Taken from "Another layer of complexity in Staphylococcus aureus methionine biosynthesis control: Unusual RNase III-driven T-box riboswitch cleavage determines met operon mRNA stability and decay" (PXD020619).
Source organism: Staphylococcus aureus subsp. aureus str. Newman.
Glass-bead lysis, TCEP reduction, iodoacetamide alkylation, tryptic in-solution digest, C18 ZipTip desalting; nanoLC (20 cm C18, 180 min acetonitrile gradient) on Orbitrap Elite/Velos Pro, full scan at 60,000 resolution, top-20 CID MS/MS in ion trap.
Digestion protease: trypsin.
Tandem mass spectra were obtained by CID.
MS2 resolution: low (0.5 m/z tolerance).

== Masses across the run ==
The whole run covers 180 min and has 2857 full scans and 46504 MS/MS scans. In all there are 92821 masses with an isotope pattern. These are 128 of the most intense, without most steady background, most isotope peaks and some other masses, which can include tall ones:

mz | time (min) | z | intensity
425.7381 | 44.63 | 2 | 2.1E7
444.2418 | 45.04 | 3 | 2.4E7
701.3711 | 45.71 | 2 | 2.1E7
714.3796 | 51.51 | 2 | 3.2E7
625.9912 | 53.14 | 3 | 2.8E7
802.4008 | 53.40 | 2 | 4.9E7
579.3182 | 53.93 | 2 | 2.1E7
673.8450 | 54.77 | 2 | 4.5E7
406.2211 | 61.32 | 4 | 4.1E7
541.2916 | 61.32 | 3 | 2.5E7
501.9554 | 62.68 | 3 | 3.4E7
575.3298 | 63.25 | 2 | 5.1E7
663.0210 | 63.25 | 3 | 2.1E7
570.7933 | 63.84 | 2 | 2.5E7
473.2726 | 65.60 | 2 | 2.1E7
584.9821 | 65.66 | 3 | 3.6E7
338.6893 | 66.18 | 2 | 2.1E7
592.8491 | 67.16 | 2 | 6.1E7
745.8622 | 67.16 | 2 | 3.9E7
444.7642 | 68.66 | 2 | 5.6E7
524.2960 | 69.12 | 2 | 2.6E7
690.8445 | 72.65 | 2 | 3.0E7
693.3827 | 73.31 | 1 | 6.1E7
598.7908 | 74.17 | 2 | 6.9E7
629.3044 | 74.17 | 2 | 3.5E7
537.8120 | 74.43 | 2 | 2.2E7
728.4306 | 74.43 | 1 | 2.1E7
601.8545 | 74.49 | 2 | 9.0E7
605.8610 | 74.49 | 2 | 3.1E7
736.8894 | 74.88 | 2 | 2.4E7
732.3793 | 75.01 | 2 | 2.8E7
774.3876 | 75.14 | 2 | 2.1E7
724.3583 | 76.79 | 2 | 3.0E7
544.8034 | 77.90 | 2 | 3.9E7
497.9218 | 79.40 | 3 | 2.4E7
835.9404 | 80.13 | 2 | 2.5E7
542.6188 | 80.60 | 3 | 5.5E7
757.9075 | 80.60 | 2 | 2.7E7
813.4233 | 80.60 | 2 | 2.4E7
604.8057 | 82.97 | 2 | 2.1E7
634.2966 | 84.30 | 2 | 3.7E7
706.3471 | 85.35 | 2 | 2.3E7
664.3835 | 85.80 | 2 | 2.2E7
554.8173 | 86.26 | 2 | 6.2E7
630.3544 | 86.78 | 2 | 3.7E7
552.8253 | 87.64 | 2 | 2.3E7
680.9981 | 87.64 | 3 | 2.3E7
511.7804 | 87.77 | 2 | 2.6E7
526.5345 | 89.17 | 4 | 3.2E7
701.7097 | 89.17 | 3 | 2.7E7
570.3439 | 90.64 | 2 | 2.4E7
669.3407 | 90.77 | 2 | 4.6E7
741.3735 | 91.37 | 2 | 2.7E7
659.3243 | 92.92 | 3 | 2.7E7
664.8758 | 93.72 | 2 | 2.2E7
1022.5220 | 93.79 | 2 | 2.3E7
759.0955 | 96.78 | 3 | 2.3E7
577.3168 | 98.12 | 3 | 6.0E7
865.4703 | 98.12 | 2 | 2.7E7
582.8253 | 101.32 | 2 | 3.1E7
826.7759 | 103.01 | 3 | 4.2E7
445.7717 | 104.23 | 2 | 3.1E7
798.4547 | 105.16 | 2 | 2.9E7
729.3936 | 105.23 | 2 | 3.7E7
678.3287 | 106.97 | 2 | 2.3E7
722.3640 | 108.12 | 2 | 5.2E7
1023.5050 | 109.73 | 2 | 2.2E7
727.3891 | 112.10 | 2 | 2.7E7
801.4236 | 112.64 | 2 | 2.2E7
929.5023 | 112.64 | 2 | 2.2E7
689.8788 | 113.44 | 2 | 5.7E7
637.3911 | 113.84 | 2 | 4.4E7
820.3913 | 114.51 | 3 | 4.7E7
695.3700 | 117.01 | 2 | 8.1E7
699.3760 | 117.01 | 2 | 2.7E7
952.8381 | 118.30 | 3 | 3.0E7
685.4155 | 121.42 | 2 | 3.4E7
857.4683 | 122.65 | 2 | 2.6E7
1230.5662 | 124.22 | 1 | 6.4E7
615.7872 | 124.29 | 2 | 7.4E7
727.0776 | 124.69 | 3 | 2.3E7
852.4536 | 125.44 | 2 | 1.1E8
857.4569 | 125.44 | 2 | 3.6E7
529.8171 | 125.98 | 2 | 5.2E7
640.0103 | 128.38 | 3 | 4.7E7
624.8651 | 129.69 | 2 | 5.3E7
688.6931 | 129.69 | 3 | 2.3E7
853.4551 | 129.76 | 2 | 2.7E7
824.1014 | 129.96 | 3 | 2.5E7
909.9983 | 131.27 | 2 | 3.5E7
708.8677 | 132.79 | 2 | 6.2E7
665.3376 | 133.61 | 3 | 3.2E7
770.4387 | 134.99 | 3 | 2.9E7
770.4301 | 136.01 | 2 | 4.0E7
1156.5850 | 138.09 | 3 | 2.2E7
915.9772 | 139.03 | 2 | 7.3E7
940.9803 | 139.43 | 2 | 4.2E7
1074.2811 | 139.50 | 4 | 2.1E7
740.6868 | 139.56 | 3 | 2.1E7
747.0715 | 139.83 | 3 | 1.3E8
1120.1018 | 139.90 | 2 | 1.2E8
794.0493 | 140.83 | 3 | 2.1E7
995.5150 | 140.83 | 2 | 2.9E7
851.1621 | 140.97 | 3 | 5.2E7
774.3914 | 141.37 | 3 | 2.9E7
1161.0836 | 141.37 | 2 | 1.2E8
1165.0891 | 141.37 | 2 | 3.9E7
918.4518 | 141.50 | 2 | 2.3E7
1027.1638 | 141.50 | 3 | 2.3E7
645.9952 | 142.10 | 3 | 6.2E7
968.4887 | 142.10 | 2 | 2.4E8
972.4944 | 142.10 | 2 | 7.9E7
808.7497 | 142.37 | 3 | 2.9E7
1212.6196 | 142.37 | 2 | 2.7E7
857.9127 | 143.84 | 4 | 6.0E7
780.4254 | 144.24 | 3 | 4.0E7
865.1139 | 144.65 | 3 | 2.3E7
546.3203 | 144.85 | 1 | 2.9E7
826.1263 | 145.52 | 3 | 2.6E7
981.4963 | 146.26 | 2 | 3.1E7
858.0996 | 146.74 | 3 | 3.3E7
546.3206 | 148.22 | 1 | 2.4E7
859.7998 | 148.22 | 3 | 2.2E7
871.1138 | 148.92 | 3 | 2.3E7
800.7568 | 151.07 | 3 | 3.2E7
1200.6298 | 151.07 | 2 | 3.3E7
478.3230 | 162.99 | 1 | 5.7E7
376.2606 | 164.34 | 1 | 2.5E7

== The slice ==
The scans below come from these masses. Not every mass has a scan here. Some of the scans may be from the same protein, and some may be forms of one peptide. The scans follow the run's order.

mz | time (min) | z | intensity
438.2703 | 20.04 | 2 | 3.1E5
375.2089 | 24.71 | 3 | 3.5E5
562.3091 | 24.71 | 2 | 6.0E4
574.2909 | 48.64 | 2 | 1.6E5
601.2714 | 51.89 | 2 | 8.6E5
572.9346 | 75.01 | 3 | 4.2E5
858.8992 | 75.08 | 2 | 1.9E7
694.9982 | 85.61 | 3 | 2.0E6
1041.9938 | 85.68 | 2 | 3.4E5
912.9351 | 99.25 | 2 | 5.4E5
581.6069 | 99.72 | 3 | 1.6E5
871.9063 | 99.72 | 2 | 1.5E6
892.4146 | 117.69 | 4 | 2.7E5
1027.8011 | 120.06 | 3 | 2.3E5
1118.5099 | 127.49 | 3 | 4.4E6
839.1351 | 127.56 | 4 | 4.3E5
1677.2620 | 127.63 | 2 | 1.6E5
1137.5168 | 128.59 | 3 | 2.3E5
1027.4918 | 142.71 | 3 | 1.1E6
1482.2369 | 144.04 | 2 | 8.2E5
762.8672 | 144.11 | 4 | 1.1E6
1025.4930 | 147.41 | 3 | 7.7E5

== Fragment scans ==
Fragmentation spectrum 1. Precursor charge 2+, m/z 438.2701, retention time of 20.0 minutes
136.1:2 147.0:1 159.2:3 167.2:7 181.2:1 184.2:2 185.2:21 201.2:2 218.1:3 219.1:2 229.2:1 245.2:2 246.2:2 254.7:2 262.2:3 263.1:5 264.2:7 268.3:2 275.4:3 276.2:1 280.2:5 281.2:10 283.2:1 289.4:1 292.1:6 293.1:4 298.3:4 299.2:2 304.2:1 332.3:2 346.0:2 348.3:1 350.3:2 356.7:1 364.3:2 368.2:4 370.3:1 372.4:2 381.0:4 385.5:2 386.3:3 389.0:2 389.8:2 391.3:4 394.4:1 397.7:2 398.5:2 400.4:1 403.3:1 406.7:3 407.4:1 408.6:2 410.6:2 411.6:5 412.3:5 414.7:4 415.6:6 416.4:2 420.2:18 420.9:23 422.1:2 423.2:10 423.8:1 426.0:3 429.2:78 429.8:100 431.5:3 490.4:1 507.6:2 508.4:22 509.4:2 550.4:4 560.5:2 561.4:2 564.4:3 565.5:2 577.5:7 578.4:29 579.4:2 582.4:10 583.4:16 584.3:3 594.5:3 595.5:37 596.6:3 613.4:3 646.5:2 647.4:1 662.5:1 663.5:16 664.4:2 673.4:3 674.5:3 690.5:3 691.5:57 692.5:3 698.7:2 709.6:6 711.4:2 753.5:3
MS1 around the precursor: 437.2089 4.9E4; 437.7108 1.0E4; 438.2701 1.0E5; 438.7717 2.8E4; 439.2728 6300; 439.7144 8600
Leading candidate: NR[Label:13C(6)15N(4)]SPLIR[Label:13C(6)15N(4)] (99%)
Protein: Glutamine synthetase (glnA, P0A040)
What each peak is: 167.2 is y(1)-H2O; 185.2 is y(1); 263.1 is b(2)-H2O; 264.2 is b(2)-NH3; 281.2 is b(2); 298.3 is y(2); 350.3 is b(3)-H2O; 368.2 is b(3); 429.2 is precursor-H2O^2+; 508.4 is y(4); 509.4 is y(4) iso1; 550.4 is a(5); 560.5 is b(5)-H2O; 577.5 is y(5)-H2O; 578.4 is b(5); 579.4 is b(5) iso1; 595.5 is y(5); 596.6 is y(5) iso1; 663.5 is a(6); 673.4 is b(6)-H2O; 674.5 is b(6)-NH3; 691.5 is b(6); 692.5 is b(6) iso1

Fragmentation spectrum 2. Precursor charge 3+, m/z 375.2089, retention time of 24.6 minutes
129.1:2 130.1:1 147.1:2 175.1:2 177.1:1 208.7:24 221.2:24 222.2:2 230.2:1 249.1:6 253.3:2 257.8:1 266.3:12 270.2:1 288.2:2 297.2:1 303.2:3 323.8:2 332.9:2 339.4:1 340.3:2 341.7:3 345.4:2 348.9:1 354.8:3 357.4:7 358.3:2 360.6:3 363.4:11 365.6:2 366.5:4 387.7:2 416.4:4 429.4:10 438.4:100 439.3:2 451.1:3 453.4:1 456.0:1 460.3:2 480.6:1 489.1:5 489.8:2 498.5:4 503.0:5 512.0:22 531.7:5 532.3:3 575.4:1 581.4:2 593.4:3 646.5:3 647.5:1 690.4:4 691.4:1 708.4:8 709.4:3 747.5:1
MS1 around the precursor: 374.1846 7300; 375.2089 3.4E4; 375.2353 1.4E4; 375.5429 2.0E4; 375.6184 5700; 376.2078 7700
Leading candidate: TFTKDDIRK (99%)
Protein: Glutamine synthetase (glnA, P0A040)
What each peak is: 208.7 is y(3)^2+; 221.2 is a(2); 249.1 is b(2); 266.3 is y(4)^2+; 288.2 is b(5)-H2O^2+; 303.2 is y(2); 354.8 is b(6)^2+; 416.4 is y(3); 429.4 is y(7)-H2O^2+; 438.4 is y(7)^2+; 512.0 is y(8)^2+; 593.4 is b(5); 646.5 is y(5); 647.5 is y(5) iso1; 690.4 is b(6)-H2O; 691.4 is b(6)-H2O iso1; 708.4 is b(6); 709.4 is b(6) iso1

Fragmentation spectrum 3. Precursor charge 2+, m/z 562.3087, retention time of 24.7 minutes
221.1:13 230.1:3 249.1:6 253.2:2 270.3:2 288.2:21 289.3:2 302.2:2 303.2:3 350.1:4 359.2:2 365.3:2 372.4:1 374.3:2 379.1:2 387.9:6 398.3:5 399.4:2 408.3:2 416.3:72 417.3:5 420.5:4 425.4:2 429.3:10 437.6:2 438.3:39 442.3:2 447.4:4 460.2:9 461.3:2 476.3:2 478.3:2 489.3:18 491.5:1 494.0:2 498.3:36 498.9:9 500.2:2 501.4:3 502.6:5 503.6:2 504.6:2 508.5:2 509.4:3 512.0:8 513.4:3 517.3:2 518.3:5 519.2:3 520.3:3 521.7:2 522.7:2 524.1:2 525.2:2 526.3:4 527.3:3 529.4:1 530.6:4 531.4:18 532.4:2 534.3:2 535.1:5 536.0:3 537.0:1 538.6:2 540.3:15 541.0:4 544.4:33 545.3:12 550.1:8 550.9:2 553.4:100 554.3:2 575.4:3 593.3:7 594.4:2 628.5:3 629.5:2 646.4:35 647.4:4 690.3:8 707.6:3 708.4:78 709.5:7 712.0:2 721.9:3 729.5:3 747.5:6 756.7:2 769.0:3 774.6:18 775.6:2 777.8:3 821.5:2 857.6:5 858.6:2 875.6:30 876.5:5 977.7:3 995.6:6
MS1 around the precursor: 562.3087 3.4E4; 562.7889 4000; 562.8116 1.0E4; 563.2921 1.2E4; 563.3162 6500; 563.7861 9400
The same neutral mass as scan 2, in a different charge state and at about the same time. Shared peaks include that scan's b(5), b(6), y(3), y(5), y(7)^2+ and y(8)^2+.
Leading candidate: TFTKDDIRK (99%)
Protein: Glutamine synthetase (glnA, P0A040)
What each peak is: 221.1 is a(2); 288.2 is b(5)-H2O^2+; 416.3 is y(3); 417.3 is y(3) iso1; 429.3 is y(7)-H2O^2+; 438.3 is y(7)^2+; 460.2 is b(4)-H2O; 489.3 is b(8)^2+; 512.0 is y(8)^2+; 513.4 is y(4)-H2O; 531.4 is y(4); 532.4 is y(4) iso1; 553.4 is precursor-H2O^2+; 575.4 is b(5)-H2O; 593.3 is b(5); 594.4 is b(5) iso1; 628.5 is y(5)-H2O; 646.4 is y(5); 647.4 is y(5) iso1; 690.3 is b(6)-H2O; 708.4 is b(6); 709.5 is b(6) iso1; 774.6 is y(6); 775.6 is y(6) iso1; 857.6 is y(7)-H2O; 875.6 is y(7); 876.5 is y(7) iso1; 977.7 is b(8)

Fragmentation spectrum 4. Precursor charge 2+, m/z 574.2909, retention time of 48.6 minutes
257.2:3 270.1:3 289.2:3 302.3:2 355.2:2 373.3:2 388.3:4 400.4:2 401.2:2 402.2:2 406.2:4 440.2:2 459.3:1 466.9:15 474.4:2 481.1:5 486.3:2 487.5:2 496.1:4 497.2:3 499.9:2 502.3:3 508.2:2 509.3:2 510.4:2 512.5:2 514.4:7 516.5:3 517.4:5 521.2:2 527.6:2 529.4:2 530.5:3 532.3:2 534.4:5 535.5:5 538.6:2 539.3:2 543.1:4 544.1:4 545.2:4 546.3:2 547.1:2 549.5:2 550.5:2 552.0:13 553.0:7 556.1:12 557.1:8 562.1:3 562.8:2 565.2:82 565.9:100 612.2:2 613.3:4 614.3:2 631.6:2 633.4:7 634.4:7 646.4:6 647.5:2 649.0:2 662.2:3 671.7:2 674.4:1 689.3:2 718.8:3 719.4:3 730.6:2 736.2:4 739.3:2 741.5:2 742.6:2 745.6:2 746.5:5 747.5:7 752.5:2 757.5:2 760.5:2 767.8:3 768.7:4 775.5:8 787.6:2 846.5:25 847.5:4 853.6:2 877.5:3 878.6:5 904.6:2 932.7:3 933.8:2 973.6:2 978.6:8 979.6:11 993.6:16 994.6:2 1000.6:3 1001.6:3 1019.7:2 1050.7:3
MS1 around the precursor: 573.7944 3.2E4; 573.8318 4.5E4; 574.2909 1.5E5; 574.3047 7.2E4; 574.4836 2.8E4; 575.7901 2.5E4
Leading candidate: [Delta:H(2)C(2)]-KFAEEENVR (55%); alternatively none of these (45%)
Protein: Glutamine synthetase (glnA, P0A040), if the peptide is right
What each peak is: 373.3 is b(3); 388.3 is y(3); 474.4 is a(4); 502.3 is b(4); 517.4 is y(4); 565.2 is precursor-H2O^2+; 613.3 is b(5)-H2O; 646.4 is y(5); 647.5 is y(5) iso1; 775.5 is y(6); 846.5 is y(7); 847.5 is y(7) iso1; 993.6 is y(8); 994.6 is y(8) iso1

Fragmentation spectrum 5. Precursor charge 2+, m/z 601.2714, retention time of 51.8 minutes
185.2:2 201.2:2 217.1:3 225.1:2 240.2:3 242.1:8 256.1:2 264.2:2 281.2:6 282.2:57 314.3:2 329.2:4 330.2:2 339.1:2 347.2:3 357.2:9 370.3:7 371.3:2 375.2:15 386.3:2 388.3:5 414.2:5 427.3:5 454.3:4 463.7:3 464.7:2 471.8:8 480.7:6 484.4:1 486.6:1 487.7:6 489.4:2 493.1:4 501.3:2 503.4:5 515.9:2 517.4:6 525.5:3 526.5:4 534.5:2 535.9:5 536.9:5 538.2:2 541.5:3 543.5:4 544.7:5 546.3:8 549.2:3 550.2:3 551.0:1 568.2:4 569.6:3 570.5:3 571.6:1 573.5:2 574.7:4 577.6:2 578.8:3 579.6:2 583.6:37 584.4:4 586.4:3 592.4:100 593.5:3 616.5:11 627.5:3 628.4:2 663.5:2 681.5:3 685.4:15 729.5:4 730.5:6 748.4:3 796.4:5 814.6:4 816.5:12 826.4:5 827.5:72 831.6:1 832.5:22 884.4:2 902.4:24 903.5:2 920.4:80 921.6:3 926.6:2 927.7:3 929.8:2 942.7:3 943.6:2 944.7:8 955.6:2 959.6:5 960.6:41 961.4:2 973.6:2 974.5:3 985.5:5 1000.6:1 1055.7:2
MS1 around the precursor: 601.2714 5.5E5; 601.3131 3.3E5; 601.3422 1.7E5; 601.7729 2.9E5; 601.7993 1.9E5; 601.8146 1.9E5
Leading candidate: TDGTPFEGDPR[Label:13C(6)15N(4)] (99%)
Protein: Glutamine synthetase (glnA, P0A040)
What each peak is: 185.2 is y(1); 217.1 is b(2); 282.2 is y(2); 347.2 is a(4); 357.2 is b(4)-H2O; 375.2 is b(4); 583.6 is y(5); 584.4 is y(5) iso1; 592.4 is precursor-H2O^2+; 748.4 is b(7); 827.5 is y(7); 902.4 is b(9)-H2O; 903.5 is b(9)-H2O iso1; 920.4 is b(9); 921.6 is b(9) iso1; 985.5 is y(9)

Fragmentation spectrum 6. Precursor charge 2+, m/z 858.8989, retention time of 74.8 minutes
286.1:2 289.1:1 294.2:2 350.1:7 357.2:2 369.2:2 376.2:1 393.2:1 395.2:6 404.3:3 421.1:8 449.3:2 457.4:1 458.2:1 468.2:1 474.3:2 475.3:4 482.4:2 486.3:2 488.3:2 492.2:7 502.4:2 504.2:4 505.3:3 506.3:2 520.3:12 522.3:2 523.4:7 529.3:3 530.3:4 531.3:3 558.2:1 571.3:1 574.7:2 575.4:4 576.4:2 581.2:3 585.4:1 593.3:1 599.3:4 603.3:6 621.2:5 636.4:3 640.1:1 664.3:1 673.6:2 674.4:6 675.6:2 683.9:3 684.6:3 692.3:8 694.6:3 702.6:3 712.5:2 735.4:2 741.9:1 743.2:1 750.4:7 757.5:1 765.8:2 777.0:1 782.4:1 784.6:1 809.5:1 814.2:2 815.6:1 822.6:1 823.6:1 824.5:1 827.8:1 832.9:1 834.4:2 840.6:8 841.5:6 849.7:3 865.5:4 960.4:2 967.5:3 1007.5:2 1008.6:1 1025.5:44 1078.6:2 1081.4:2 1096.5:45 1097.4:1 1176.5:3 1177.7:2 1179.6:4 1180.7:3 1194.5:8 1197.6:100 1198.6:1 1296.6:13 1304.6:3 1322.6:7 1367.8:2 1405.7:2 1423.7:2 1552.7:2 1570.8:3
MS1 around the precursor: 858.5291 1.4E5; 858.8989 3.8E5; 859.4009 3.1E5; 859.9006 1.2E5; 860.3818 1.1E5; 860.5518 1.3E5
Leading candidate: YADAVTAC[Carbamidomethyl]DNIQTFK (99%)
Protein: Glutamine synthetase (glnA, P0A040)
What each peak is: 350.1 is b(3); 395.2 is y(3); 421.1 is b(4); 492.2 is a(5); 520.3 is b(5); 523.4 is y(4); 599.3 is y(10)^2+; 603.3 is b(6)-H2O; 621.2 is b(6); 636.4 is y(5); 674.4 is b(7)-H2O; 675.6 is b(7)-H2O iso1; 692.3 is b(7); 750.4 is y(6); 834.4 is b(8)-H2O; 865.5 is y(7); 967.5 is b(9); 1007.5 is y(8)-H2O; 1008.6 is y(8)-H2O iso1; 1025.5 is y(8); 1078.6 is y(9)-H2O; 1096.5 is y(9); 1097.4 is y(9) iso1; 1176.5 is b(11)-H2O; 1177.7 is b(11)-H2O iso1; 1179.6 is y(10)-H2O; 1180.7 is y(10)-H2O iso1; 1194.5 is b(11); 1197.6 is y(10); 1198.6 is y(10) iso1; 1296.6 is y(11); 1304.6 is b(12)-H2O; 1322.6 is b(12); 1367.8 is y(12); 1405.7 is b(13)-H2O; 1423.7 is b(13); 1552.7 is b(14)-H2O; 1570.8 is b(14)

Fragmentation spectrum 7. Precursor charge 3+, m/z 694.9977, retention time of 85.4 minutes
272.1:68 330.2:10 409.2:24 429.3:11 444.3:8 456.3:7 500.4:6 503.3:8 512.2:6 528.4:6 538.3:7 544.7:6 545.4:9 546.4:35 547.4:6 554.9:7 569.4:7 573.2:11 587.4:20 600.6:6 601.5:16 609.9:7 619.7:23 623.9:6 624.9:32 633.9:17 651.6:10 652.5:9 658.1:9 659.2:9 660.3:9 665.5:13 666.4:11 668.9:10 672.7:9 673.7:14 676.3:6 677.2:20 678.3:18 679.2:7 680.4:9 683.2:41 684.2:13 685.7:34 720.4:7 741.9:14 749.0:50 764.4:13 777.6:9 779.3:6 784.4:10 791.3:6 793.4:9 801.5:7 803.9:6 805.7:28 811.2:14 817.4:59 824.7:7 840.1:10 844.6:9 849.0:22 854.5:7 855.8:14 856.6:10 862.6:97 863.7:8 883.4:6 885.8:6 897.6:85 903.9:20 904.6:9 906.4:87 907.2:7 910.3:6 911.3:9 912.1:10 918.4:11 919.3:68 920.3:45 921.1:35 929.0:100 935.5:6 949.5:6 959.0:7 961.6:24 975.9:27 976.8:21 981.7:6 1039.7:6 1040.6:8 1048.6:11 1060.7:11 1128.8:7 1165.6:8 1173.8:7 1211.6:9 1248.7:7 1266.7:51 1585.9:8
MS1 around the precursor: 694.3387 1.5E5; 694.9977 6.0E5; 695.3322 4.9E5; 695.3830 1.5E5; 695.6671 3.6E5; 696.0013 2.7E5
Leading candidate: LIC[Carbamidomethyl]DVYKTDGTPFEGDPR (99%)
Protein: Glutamine synthetase (glnA, P0A040)
What each peak is: 272.1 is y(2); 409.2 is y(7)^2+; 444.3 is y(4); 554.9 is b(9)^2+; 573.2 is y(5); 587.4 is y(11)-H2O^2+; 619.7 is y(16)^3+; 624.9 is b(11)-H2O^2+; 633.9 is b(11)^2+; 660.3 is y(12)^2+; 720.4 is y(6); 741.9 is y(13)^2+; 764.4 is b(6); 791.3 is y(14)^2+; 817.4 is y(7); 840.1 is b(15)-H2O^2+ or y(15)-H2O^2+; 849.0 is y(15)^2+ or b(15)^2+; 897.6 is b(16)-H2O^2+; 906.4 is b(16)^2+; 918.4 is y(8); 929.0 is y(16)^2+; 1165.6 is b(10); 1248.7 is b(11)-H2O; 1266.7 is b(11)

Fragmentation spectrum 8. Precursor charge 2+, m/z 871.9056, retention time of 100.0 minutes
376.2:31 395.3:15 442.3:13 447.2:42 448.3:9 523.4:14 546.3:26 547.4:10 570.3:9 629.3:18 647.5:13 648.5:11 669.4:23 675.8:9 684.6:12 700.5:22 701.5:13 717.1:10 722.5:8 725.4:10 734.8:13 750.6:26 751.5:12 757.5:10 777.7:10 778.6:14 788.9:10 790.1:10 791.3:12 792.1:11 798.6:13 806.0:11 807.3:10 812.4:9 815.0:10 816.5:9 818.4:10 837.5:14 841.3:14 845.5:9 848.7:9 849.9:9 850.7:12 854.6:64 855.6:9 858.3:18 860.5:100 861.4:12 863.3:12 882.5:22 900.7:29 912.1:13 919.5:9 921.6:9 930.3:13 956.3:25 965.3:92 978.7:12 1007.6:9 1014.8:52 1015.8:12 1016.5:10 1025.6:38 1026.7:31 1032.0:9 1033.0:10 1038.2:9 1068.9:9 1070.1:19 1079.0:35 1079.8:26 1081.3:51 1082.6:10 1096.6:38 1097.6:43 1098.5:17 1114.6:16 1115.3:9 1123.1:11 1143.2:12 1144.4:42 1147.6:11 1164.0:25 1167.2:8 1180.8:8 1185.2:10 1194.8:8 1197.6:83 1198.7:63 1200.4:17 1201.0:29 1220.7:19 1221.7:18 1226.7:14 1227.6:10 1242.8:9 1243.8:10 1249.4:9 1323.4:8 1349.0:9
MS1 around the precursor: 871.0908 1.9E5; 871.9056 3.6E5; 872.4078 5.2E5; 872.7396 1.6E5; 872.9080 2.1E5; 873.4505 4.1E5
Compared with scan 6, the neutral mass is about 26.01 Da heavier. Shared peaks include that scan's y(3), y(4), y(6), y(8), y(9) and y(10). Shifted by that mass: that scan's b(3) to 376.2, b(4) to 447.2, b(5) to 546.3.
Leading candidate: [Delta:H(2)C(2)]-YADAVTAC[Carbamidomethyl]DNIQTFK (85%); alternatively none of these (15%)
Protein: Glutamine synthetase (glnA, P0A040)
What each peak is: 376.2 is b(3); 395.3 is y(3); 447.2 is b(4); 448.3 is b(4) iso1; 523.4 is y(4); 546.3 is b(5); 547.4 is b(5) iso1; 629.3 is b(6)-H2O; 684.6 is y(12)^2+; 750.6 is y(6); 751.5 is y(6) iso1; 860.5 is b(8)-H2O; 861.4 is b(8)-H2O iso1; 1025.6 is y(8); 1096.6 is y(9); 1197.6 is y(10); 1198.7 is y(10) iso1

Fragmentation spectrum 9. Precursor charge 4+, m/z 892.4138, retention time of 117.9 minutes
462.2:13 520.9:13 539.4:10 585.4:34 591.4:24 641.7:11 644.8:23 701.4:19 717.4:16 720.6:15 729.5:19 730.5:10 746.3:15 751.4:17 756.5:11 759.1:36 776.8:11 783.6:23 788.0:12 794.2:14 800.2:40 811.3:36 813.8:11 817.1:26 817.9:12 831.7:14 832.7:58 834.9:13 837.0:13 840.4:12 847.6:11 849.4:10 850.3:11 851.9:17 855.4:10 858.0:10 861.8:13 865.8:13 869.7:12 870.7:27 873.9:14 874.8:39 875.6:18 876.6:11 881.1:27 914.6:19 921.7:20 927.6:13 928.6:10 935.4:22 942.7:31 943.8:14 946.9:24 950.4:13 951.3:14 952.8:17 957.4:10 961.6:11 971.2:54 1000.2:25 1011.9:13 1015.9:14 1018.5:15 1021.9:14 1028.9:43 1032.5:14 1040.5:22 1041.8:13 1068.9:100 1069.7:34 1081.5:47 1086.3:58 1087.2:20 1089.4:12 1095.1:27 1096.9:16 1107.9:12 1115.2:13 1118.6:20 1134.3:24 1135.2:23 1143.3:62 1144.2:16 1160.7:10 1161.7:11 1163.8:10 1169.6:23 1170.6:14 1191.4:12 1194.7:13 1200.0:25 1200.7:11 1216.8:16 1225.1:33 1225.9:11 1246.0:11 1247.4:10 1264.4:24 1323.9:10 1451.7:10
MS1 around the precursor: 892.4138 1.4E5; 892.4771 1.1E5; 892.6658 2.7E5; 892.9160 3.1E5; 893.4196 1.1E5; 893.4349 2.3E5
Leading candidate: [Carbamidomethyl]-LDEKGEPTLELNDDGGYFDLAPTDLGENC[Carbamidomethyl]RR (35%); alternatively LDEK[Carbamidomethyl]GEPTLELNDDGGYFDLAPTDLGENC[Carbamidomethyl]RR (10%); alternatively LD[Carbamidomethyl]EKGEPTLELNDDGGYFDLAPTDLGENC[Carbamidomethyl]RR (5%); alternatively none of these (50%)
Protein: Glutamine synthetase (glnA, P0A040), if the peptide is right
What each peak is, assuming the first: 520.9 is b(9)^2+; 585.4 is b(10)^2+; 729.5 is b(6); 730.5 is b(6) iso1; 759.1 is y(13)^2+; 800.2 is y(21)^3+; 832.7 is y(14)^2+; 927.6 is b(8); 928.6 is b(8) iso1; 942.7 is y(16)^2+; 952.8 is b(17)^2+; 971.2 is y(17)^2+; 1028.9 is y(18)^2+; 1040.5 is b(9); 1086.3 is y(19)^2+; 1143.3 is y(20)^2+; 1169.6 is b(10); 1170.6 is b(10) iso1; 1264.4 is y(22)^2+

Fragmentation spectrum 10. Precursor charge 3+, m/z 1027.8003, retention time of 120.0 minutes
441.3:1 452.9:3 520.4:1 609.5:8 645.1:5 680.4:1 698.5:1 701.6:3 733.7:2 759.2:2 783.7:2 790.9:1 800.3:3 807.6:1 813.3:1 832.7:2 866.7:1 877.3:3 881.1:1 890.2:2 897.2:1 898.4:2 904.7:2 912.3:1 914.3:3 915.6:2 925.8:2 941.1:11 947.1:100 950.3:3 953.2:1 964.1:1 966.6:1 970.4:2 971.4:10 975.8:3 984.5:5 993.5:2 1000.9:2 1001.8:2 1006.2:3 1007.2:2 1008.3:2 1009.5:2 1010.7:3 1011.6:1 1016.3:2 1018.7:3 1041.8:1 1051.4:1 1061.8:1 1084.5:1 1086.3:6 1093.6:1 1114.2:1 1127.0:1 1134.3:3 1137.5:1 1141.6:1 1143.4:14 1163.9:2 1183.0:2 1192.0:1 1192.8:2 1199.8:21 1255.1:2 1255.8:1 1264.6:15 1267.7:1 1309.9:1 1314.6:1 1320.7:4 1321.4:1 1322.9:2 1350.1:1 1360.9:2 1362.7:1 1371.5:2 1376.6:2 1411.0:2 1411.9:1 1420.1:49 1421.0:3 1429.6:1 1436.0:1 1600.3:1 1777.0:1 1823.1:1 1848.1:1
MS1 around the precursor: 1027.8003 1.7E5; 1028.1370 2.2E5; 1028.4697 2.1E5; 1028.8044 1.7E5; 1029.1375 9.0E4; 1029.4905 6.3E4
Leading candidate: [Carbamidomethyl]-GEPTLELNDDGGYFDLAPTDLGENC[Carbamidomethyl]RR (55%); alternatively GE[Carbamidomethyl]PTLELNDDGGYFDLAPTDLGENC[Carbamidomethyl]RR (5%); alternatively none of these (40%)
Protein: Glutamine synthetase (glnA, P0A040), if the peptide is right
What each peak is, assuming the first: 452.9 is y(7)^2+; 609.5 is y(10)^2+; 645.1 is y(11)^2+; 759.2 is y(13)^2+; 800.3 is y(21)^3+; 832.7 is y(14)^2+; 941.1 is y(25)-H2O^3+; 947.1 is y(25)^3+; 971.4 is y(17)^2+; 1086.3 is y(19)^2+; 1143.4 is y(20)^2+; 1199.8 is y(21)^2+; 1255.1 is y(22)-H2O^2+; 1320.7 is y(23)^2+; 1371.5 is y(24)^2+; 1420.1 is y(25)^2+

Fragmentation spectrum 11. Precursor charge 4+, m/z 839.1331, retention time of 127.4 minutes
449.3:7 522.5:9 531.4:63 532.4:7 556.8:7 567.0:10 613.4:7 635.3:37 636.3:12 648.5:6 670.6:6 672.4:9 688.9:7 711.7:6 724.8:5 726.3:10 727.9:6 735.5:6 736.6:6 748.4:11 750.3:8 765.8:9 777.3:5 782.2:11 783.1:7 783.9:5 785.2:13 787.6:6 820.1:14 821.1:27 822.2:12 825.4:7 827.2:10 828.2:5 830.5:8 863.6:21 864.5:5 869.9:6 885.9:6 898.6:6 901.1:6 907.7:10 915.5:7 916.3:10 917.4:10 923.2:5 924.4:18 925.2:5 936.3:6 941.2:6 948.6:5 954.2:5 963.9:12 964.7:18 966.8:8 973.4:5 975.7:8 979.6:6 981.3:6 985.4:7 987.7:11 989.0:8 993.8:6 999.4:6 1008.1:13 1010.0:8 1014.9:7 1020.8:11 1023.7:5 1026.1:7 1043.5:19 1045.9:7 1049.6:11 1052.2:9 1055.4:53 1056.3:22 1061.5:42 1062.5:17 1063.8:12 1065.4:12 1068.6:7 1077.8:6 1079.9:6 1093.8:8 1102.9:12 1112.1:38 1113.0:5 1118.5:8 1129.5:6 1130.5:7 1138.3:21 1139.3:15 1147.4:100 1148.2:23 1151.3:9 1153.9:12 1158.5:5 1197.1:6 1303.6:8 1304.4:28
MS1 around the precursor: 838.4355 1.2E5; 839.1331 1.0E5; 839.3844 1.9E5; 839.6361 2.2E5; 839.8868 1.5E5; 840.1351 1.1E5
Leading candidate: LDEKGEPTLELNDDGGYFDLAPTDLGENC[Carbamidomethyl]R (99%)
Protein: Glutamine synthetase (glnA, P0A040)
What each peak is: 449.3 is y(3); 531.4 is y(9)^2+; 567.0 is y(10)^2+; 635.3 is y(5); 636.3 is y(5) iso1; 672.4 is b(6); 748.4 is y(6); 863.6 is y(7); 924.4 is b(17)^2+; 1008.1 is y(18)^2+; 1043.5 is y(9)-H2O; 1055.4 is b(19)^2+; 1061.5 is y(9); 1062.5 is y(9) iso1; 1065.4 is y(19)^2+; 1147.4 is b(21)^2+; 1303.6 is b(24)^2+

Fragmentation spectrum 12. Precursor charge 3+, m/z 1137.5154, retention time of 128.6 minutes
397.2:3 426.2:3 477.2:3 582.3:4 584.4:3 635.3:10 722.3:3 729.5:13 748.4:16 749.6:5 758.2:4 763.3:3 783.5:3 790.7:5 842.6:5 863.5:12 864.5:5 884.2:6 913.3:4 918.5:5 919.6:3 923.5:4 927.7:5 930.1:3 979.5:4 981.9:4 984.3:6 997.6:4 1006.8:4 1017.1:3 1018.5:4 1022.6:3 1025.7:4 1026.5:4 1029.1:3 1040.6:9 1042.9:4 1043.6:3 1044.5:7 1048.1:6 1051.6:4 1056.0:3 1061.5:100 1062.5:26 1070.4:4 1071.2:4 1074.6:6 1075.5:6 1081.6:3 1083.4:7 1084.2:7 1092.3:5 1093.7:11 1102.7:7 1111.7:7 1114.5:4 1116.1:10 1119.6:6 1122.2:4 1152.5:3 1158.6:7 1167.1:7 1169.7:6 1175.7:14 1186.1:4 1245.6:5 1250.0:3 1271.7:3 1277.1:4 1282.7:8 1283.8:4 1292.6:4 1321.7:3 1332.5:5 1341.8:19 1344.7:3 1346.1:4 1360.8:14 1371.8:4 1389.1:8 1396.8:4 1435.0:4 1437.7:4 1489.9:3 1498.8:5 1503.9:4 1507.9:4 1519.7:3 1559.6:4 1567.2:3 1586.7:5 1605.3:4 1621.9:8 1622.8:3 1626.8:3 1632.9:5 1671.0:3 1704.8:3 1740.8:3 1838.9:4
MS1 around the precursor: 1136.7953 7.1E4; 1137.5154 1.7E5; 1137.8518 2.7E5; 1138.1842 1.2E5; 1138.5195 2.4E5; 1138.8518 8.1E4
Compared with scan 11, the neutral mass is about 57.02 Da heavier. Recurring here: scan 11's y(5), y(6), y(7) and y(9). Moved by the same mass, divided by the ion's charge: scan 11's b(6) to 729.5, b(21)^2+ to 1175.7.
Leading candidate: [Carbamidomethyl]-LDEKGEPTLELNDDGGYFDLAPTDLGENC[Carbamidomethyl]R (60%); alternatively none of these (40%)
Protein: Glutamine synthetase (glnA, P0A040), if the peptide is right
What each peak is: 582.3 is b(5)-H2O; 635.3 is y(5); 729.5 is b(6); 748.4 is y(6); 749.6 is y(6) iso1; 842.6 is b(15)^2+; 863.5 is y(7); 1022.6 is b(9)-H2O; 1040.6 is b(9); 1044.5 is y(9)-NH3; 1061.5 is y(9); 1062.5 is y(9) iso1; 1114.5 is y(10)-H2O; 1169.7 is b(10); 1175.7 is b(21)^2+; 1186.1 is y(21)^2+; 1245.6 is y(11); 1282.7 is b(11); 1283.8 is b(11) iso1; 1341.8 is y(24)^2+; 1360.8 is y(12); 1396.8 is b(12); 1498.8 is y(27)^2+; 1507.9 is y(13); 1626.8 is b(14); 1671.0 is y(14); 1740.8 is b(16)

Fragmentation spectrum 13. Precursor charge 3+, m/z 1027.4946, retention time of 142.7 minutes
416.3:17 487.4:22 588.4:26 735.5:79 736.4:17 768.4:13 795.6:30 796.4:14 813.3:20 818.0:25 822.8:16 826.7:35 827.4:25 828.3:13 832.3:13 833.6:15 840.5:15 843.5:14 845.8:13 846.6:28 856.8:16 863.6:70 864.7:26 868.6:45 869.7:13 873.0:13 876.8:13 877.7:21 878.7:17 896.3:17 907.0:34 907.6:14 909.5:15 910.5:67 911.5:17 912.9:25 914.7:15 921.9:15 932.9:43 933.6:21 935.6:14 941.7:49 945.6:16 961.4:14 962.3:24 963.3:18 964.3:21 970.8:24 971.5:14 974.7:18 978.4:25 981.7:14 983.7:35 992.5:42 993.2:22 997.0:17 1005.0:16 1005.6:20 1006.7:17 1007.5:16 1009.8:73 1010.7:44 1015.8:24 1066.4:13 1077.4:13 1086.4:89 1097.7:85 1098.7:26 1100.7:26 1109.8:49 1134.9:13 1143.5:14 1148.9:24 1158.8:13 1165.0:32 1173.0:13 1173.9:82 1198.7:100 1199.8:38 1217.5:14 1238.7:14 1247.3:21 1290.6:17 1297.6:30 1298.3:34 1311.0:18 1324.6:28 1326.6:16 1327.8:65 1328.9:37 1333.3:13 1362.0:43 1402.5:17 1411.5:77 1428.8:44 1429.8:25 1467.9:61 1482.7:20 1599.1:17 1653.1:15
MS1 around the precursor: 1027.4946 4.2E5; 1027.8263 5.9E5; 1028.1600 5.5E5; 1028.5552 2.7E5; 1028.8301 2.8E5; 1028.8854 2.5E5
Leading candidate: GKEN[Deamidated]AFFDPNTEMGLTETAYQFTAGVLK (70%); alternatively GKENAFFDPN[Deamidated]TEMGLTETAYQFTAGVLK (15%); alternatively none of these (15%)
Protein: Glutamine synthetase (glnA, P0A040)
What each peak is, assuming the first: 416.3 is y(4); 487.4 is y(5); 588.4 is y(6); 735.5 is y(7); 736.4 is y(7) iso1; 818.0 is b(15)-H2O^2+; 826.7 is b(15)^2+; 863.6 is y(8); 864.7 is y(8) iso1; 868.6 is b(16)-H2O^2+; 877.7 is b(16)^2+; 910.5 is b(8); 911.5 is b(8) iso1; 941.7 is b(17)^2+; 983.7 is b(18)-H2O^2+; 992.5 is b(18)^2+; 1086.4 is y(20)^2+; 1097.7 is y(10); 1098.7 is y(10) iso1; 1100.7 is b(20)-H2O^2+; 1109.8 is b(20)^2+; 1143.5 is y(21)^2+; 1173.9 is b(21)^2+; 1198.7 is y(11); 1199.8 is y(11) iso1; 1247.3 is b(22)^2+; 1297.6 is b(23)^2+; 1327.8 is y(12); 1328.9 is y(12) iso1; 1333.3 is b(24)^2+; 1362.0 is b(25)^2+; 1411.5 is b(26)^2+; 1428.8 is y(13); 1429.8 is y(13) iso1; 1467.9 is b(27)^2+; 1482.7 is b(13)

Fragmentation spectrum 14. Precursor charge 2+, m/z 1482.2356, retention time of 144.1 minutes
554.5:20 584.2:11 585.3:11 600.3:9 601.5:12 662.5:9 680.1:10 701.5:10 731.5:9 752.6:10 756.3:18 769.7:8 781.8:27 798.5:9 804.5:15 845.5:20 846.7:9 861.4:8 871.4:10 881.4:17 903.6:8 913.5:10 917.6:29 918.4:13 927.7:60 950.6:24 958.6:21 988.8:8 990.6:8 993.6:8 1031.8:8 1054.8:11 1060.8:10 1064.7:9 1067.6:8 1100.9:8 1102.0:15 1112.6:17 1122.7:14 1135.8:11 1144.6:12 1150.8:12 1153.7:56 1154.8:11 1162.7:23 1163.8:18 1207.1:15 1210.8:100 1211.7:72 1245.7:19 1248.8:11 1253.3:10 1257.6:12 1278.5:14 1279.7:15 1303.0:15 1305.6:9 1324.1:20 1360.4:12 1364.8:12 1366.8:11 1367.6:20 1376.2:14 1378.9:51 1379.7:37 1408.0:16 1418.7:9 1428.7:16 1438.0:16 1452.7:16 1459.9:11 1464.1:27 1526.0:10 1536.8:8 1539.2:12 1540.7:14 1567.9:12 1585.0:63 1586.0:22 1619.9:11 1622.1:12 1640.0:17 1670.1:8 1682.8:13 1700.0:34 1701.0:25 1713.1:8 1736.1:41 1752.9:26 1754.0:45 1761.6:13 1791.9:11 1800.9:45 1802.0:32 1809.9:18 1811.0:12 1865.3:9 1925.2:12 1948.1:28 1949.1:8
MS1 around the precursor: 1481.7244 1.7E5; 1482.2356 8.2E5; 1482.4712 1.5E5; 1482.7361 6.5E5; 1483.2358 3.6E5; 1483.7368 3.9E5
Leading candidate: VLKEMEDLGFTDFNLGPEPEFFLFK isolated at M+1 (99%)
Protein: Glutamine synthetase (glnA, P0A040)
What each peak is: 554.5 is y(4); 601.5 is b(5); 701.5 is y(5); 845.5 is b(7); 927.7 is y(7); 958.6 is b(8); 1144.6 is b(10)-H2O; 1153.7 is y(9); 1154.8 is y(9) iso1; 1162.7 is b(10); 1163.8 is b(10) iso1; 1210.8 is y(10); 1211.7 is y(10) iso1; 1245.7 is b(11)-H2O; 1378.9 is b(12); 1379.7 is b(12) iso1; 1438.0 is y(12); 1526.0 is b(13); 1567.9 is y(13)-NH3; 1585.0 is y(13); 1586.0 is y(13) iso1; 1640.0 is b(14); 1700.0 is y(14); 1701.0 is y(14) iso1; 1752.9 is b(15); 1791.9 is b(16)-H2O; 1800.9 is y(15); 1802.0 is y(15) iso1; 1809.9 is b(16); 1811.0 is b(16) iso1; 1948.1 is y(16); 1949.1 is y(16) iso1

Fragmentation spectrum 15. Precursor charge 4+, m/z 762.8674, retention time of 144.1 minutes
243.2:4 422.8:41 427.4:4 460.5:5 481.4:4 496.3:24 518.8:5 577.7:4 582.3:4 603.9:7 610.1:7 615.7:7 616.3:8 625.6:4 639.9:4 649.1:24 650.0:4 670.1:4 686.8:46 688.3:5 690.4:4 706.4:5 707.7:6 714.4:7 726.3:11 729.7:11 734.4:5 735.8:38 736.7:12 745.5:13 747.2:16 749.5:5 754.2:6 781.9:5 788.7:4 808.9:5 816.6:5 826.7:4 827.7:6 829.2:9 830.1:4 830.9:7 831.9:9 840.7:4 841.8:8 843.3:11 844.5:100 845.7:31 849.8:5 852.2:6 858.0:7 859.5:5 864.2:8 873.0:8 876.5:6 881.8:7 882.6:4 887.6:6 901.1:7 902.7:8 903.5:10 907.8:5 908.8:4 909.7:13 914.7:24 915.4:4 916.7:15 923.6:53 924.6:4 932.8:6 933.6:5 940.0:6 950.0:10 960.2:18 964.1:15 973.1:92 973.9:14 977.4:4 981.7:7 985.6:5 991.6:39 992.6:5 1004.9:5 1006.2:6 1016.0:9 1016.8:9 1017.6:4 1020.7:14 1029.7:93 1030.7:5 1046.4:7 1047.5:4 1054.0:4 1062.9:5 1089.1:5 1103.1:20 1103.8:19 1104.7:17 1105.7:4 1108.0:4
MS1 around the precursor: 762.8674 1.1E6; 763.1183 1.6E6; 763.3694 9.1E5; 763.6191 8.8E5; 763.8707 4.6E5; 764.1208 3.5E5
Leading candidate: IEESDMYLHPDLDTWVIFPWTAGQGK (99%)
Protein: Glutamine synthetase (glnA, P0A040)
What each peak is: 243.2 is b(2); 422.8 is y(8)^2+; 496.3 is y(9)^2+; 747.2 is y(7); 844.5 is y(8); 914.7 is b(15)-H2O^2+; 923.6 is b(15)^2+; 964.1 is b(16)-H2O^2+; 973.1 is b(16)^2+; 991.6 is y(9); 992.6 is y(9) iso1; 1020.7 is b(17)-H2O^2+; 1029.7 is b(17)^2+; 1103.1 is b(18)^2+

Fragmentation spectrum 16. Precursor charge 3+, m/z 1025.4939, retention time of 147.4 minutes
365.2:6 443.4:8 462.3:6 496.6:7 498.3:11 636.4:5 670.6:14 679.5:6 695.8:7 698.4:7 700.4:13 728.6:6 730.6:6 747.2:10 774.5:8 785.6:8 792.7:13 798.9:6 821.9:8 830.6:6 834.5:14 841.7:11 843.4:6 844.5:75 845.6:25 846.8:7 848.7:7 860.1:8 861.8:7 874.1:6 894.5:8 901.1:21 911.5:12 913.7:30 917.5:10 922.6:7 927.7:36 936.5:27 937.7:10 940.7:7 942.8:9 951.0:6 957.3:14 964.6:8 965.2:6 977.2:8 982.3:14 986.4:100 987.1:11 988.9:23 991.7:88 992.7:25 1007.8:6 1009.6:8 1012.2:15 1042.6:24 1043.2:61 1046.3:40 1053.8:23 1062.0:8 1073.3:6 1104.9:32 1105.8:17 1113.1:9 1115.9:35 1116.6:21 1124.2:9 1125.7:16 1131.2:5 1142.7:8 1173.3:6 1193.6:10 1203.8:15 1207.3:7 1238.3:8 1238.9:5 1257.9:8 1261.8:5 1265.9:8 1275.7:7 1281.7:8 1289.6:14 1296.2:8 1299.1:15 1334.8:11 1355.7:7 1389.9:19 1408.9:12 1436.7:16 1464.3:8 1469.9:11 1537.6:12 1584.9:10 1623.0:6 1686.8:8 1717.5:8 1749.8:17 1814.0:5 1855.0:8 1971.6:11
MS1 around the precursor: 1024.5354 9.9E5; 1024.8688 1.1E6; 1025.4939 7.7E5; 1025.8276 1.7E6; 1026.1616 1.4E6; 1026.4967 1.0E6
Relative to scan 15, this peptide measures about 26.02 Da heavier. Shared peaks include scan 15's y(8), y(9) and y(9)^2+. Moved by the same mass, divided by the ion's charge: that scan's b(16)^2+ to 986.4, b(17)^2+ to 1042.6, b(18)^2+ to 1115.9.
Leading candidate: [Delta:H(2)C(2)]-IEESDMYLHPDLDTWVIFPWTAGQGK (80%); alternatively none of these (20%)
Protein: Glutamine synthetase (glnA, P0A040), if the peptide is right
What each peak is: 443.4 is y(5)-NH3; 496.6 is y(9)^2+; 730.6 is y(7)-NH3; 834.5 is b(14)-H2O^2+; 844.5 is y(8); 845.6 is y(8) iso1; 860.1 is y(15)^2+; 894.5 is b(7); 917.5 is y(16)^2+; 927.7 is b(15)-H2O^2+; 936.5 is b(15)^2+ or y(24)^3+; 957.3 is y(17)-H2O^2+; 977.2 is b(16)-H2O^2+; 986.4 is b(16)^2+; 991.7 is y(9); 992.7 is y(9) iso1; 1042.6 is b(17)^2+; 1104.9 is y(10); 1105.8 is y(10) iso1; 1115.9 is b(18)^2+; 1203.8 is y(11); 1238.3 is y(21)^2+; 1257.9 is b(20)^2+; 1334.8 is b(22)-H2O^2+; 1389.9 is y(12); 1469.9 is b(12); 1584.9 is b(13)

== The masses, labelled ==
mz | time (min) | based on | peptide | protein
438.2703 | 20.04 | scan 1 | NR[Label:13C(6)15N(4)]SPLIR[Label:13C(6)15N(4)] | glnA
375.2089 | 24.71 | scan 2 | TFTKDDIRK | glnA
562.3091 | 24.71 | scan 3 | TFTKDDIRK | glnA
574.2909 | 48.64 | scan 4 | [Delta:H(2)C(2)]-KFAEEENVR (uncertain) | glnA, if the peptide is right
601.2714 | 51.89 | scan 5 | TDGTPFEGDPR[Label:13C(6)15N(4)] | glnA
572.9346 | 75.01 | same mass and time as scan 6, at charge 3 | YADAVTAC[Carbamidomethyl]DNIQTFK | glnA
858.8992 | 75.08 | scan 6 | YADAVTAC[Carbamidomethyl]DNIQTFK | glnA
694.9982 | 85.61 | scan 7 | LIC[Carbamidomethyl]DVYKTDGTPFEGDPR | glnA
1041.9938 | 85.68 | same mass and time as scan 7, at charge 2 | LIC[Carbamidomethyl]DVYKTDGTPFEGDPR | glnA
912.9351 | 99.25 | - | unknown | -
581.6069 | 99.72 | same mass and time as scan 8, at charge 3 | [Delta:H(2)C(2)]-YADAVTAC[Carbamidomethyl]DNIQTFK | glnA
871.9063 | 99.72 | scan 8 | [Delta:H(2)C(2)]-YADAVTAC[Carbamidomethyl]DNIQTFK | glnA
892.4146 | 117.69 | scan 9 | [Carbamidomethyl]-LDEKGEPTLELNDDGGYFDLAPTDLGENC[Carbamidomethyl]RR (only a guess) | glnA, if the peptide is right
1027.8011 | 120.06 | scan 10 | [Carbamidomethyl]-GEPTLELNDDGGYFDLAPTDLGENC[Carbamidomethyl]RR (uncertain) | glnA, if the peptide is right
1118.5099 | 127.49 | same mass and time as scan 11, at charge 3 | LDEKGEPTLELNDDGGYFDLAPTDLGENC[Carbamidomethyl]R | glnA
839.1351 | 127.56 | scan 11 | LDEKGEPTLELNDDGGYFDLAPTDLGENC[Carbamidomethyl]R | glnA
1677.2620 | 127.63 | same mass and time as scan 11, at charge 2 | LDEKGEPTLELNDDGGYFDLAPTDLGENC[Carbamidomethyl]R | glnA
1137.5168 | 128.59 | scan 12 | [Carbamidomethyl]-LDEKGEPTLELNDDGGYFDLAPTDLGENC[Carbamidomethyl]R (uncertain) | glnA, if the peptide is right
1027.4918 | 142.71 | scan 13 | GKEN[Deamidated]AFFDPNTEMGLTETAYQFTAGVLK (site uncertain) | glnA
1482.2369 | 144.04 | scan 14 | VLKEMEDLGFTDFNLGPEPEFFLFK isolated at M+1 | glnA
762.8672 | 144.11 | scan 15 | IEESDMYLHPDLDTWVIFPWTAGQGK | glnA
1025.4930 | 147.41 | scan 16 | [Delta:H(2)C(2)]-IEESDMYLHPDLDTWVIFPWTAGQGK (uncertain) | glnA, if the peptide is right

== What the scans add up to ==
- Scans 1, 2, 3, 5, 6, 7, 8, 11, 13, 14 and 15: 9 peptides of Glutamine synthetase (glnA, P0A040). These scans cover residues 5-13, 65-90, 94-111, 117-171, 203-217, 255-282 and 317-323 of its 446 residues. Scans 4, 9, 10, 12 and 16 may belong here too.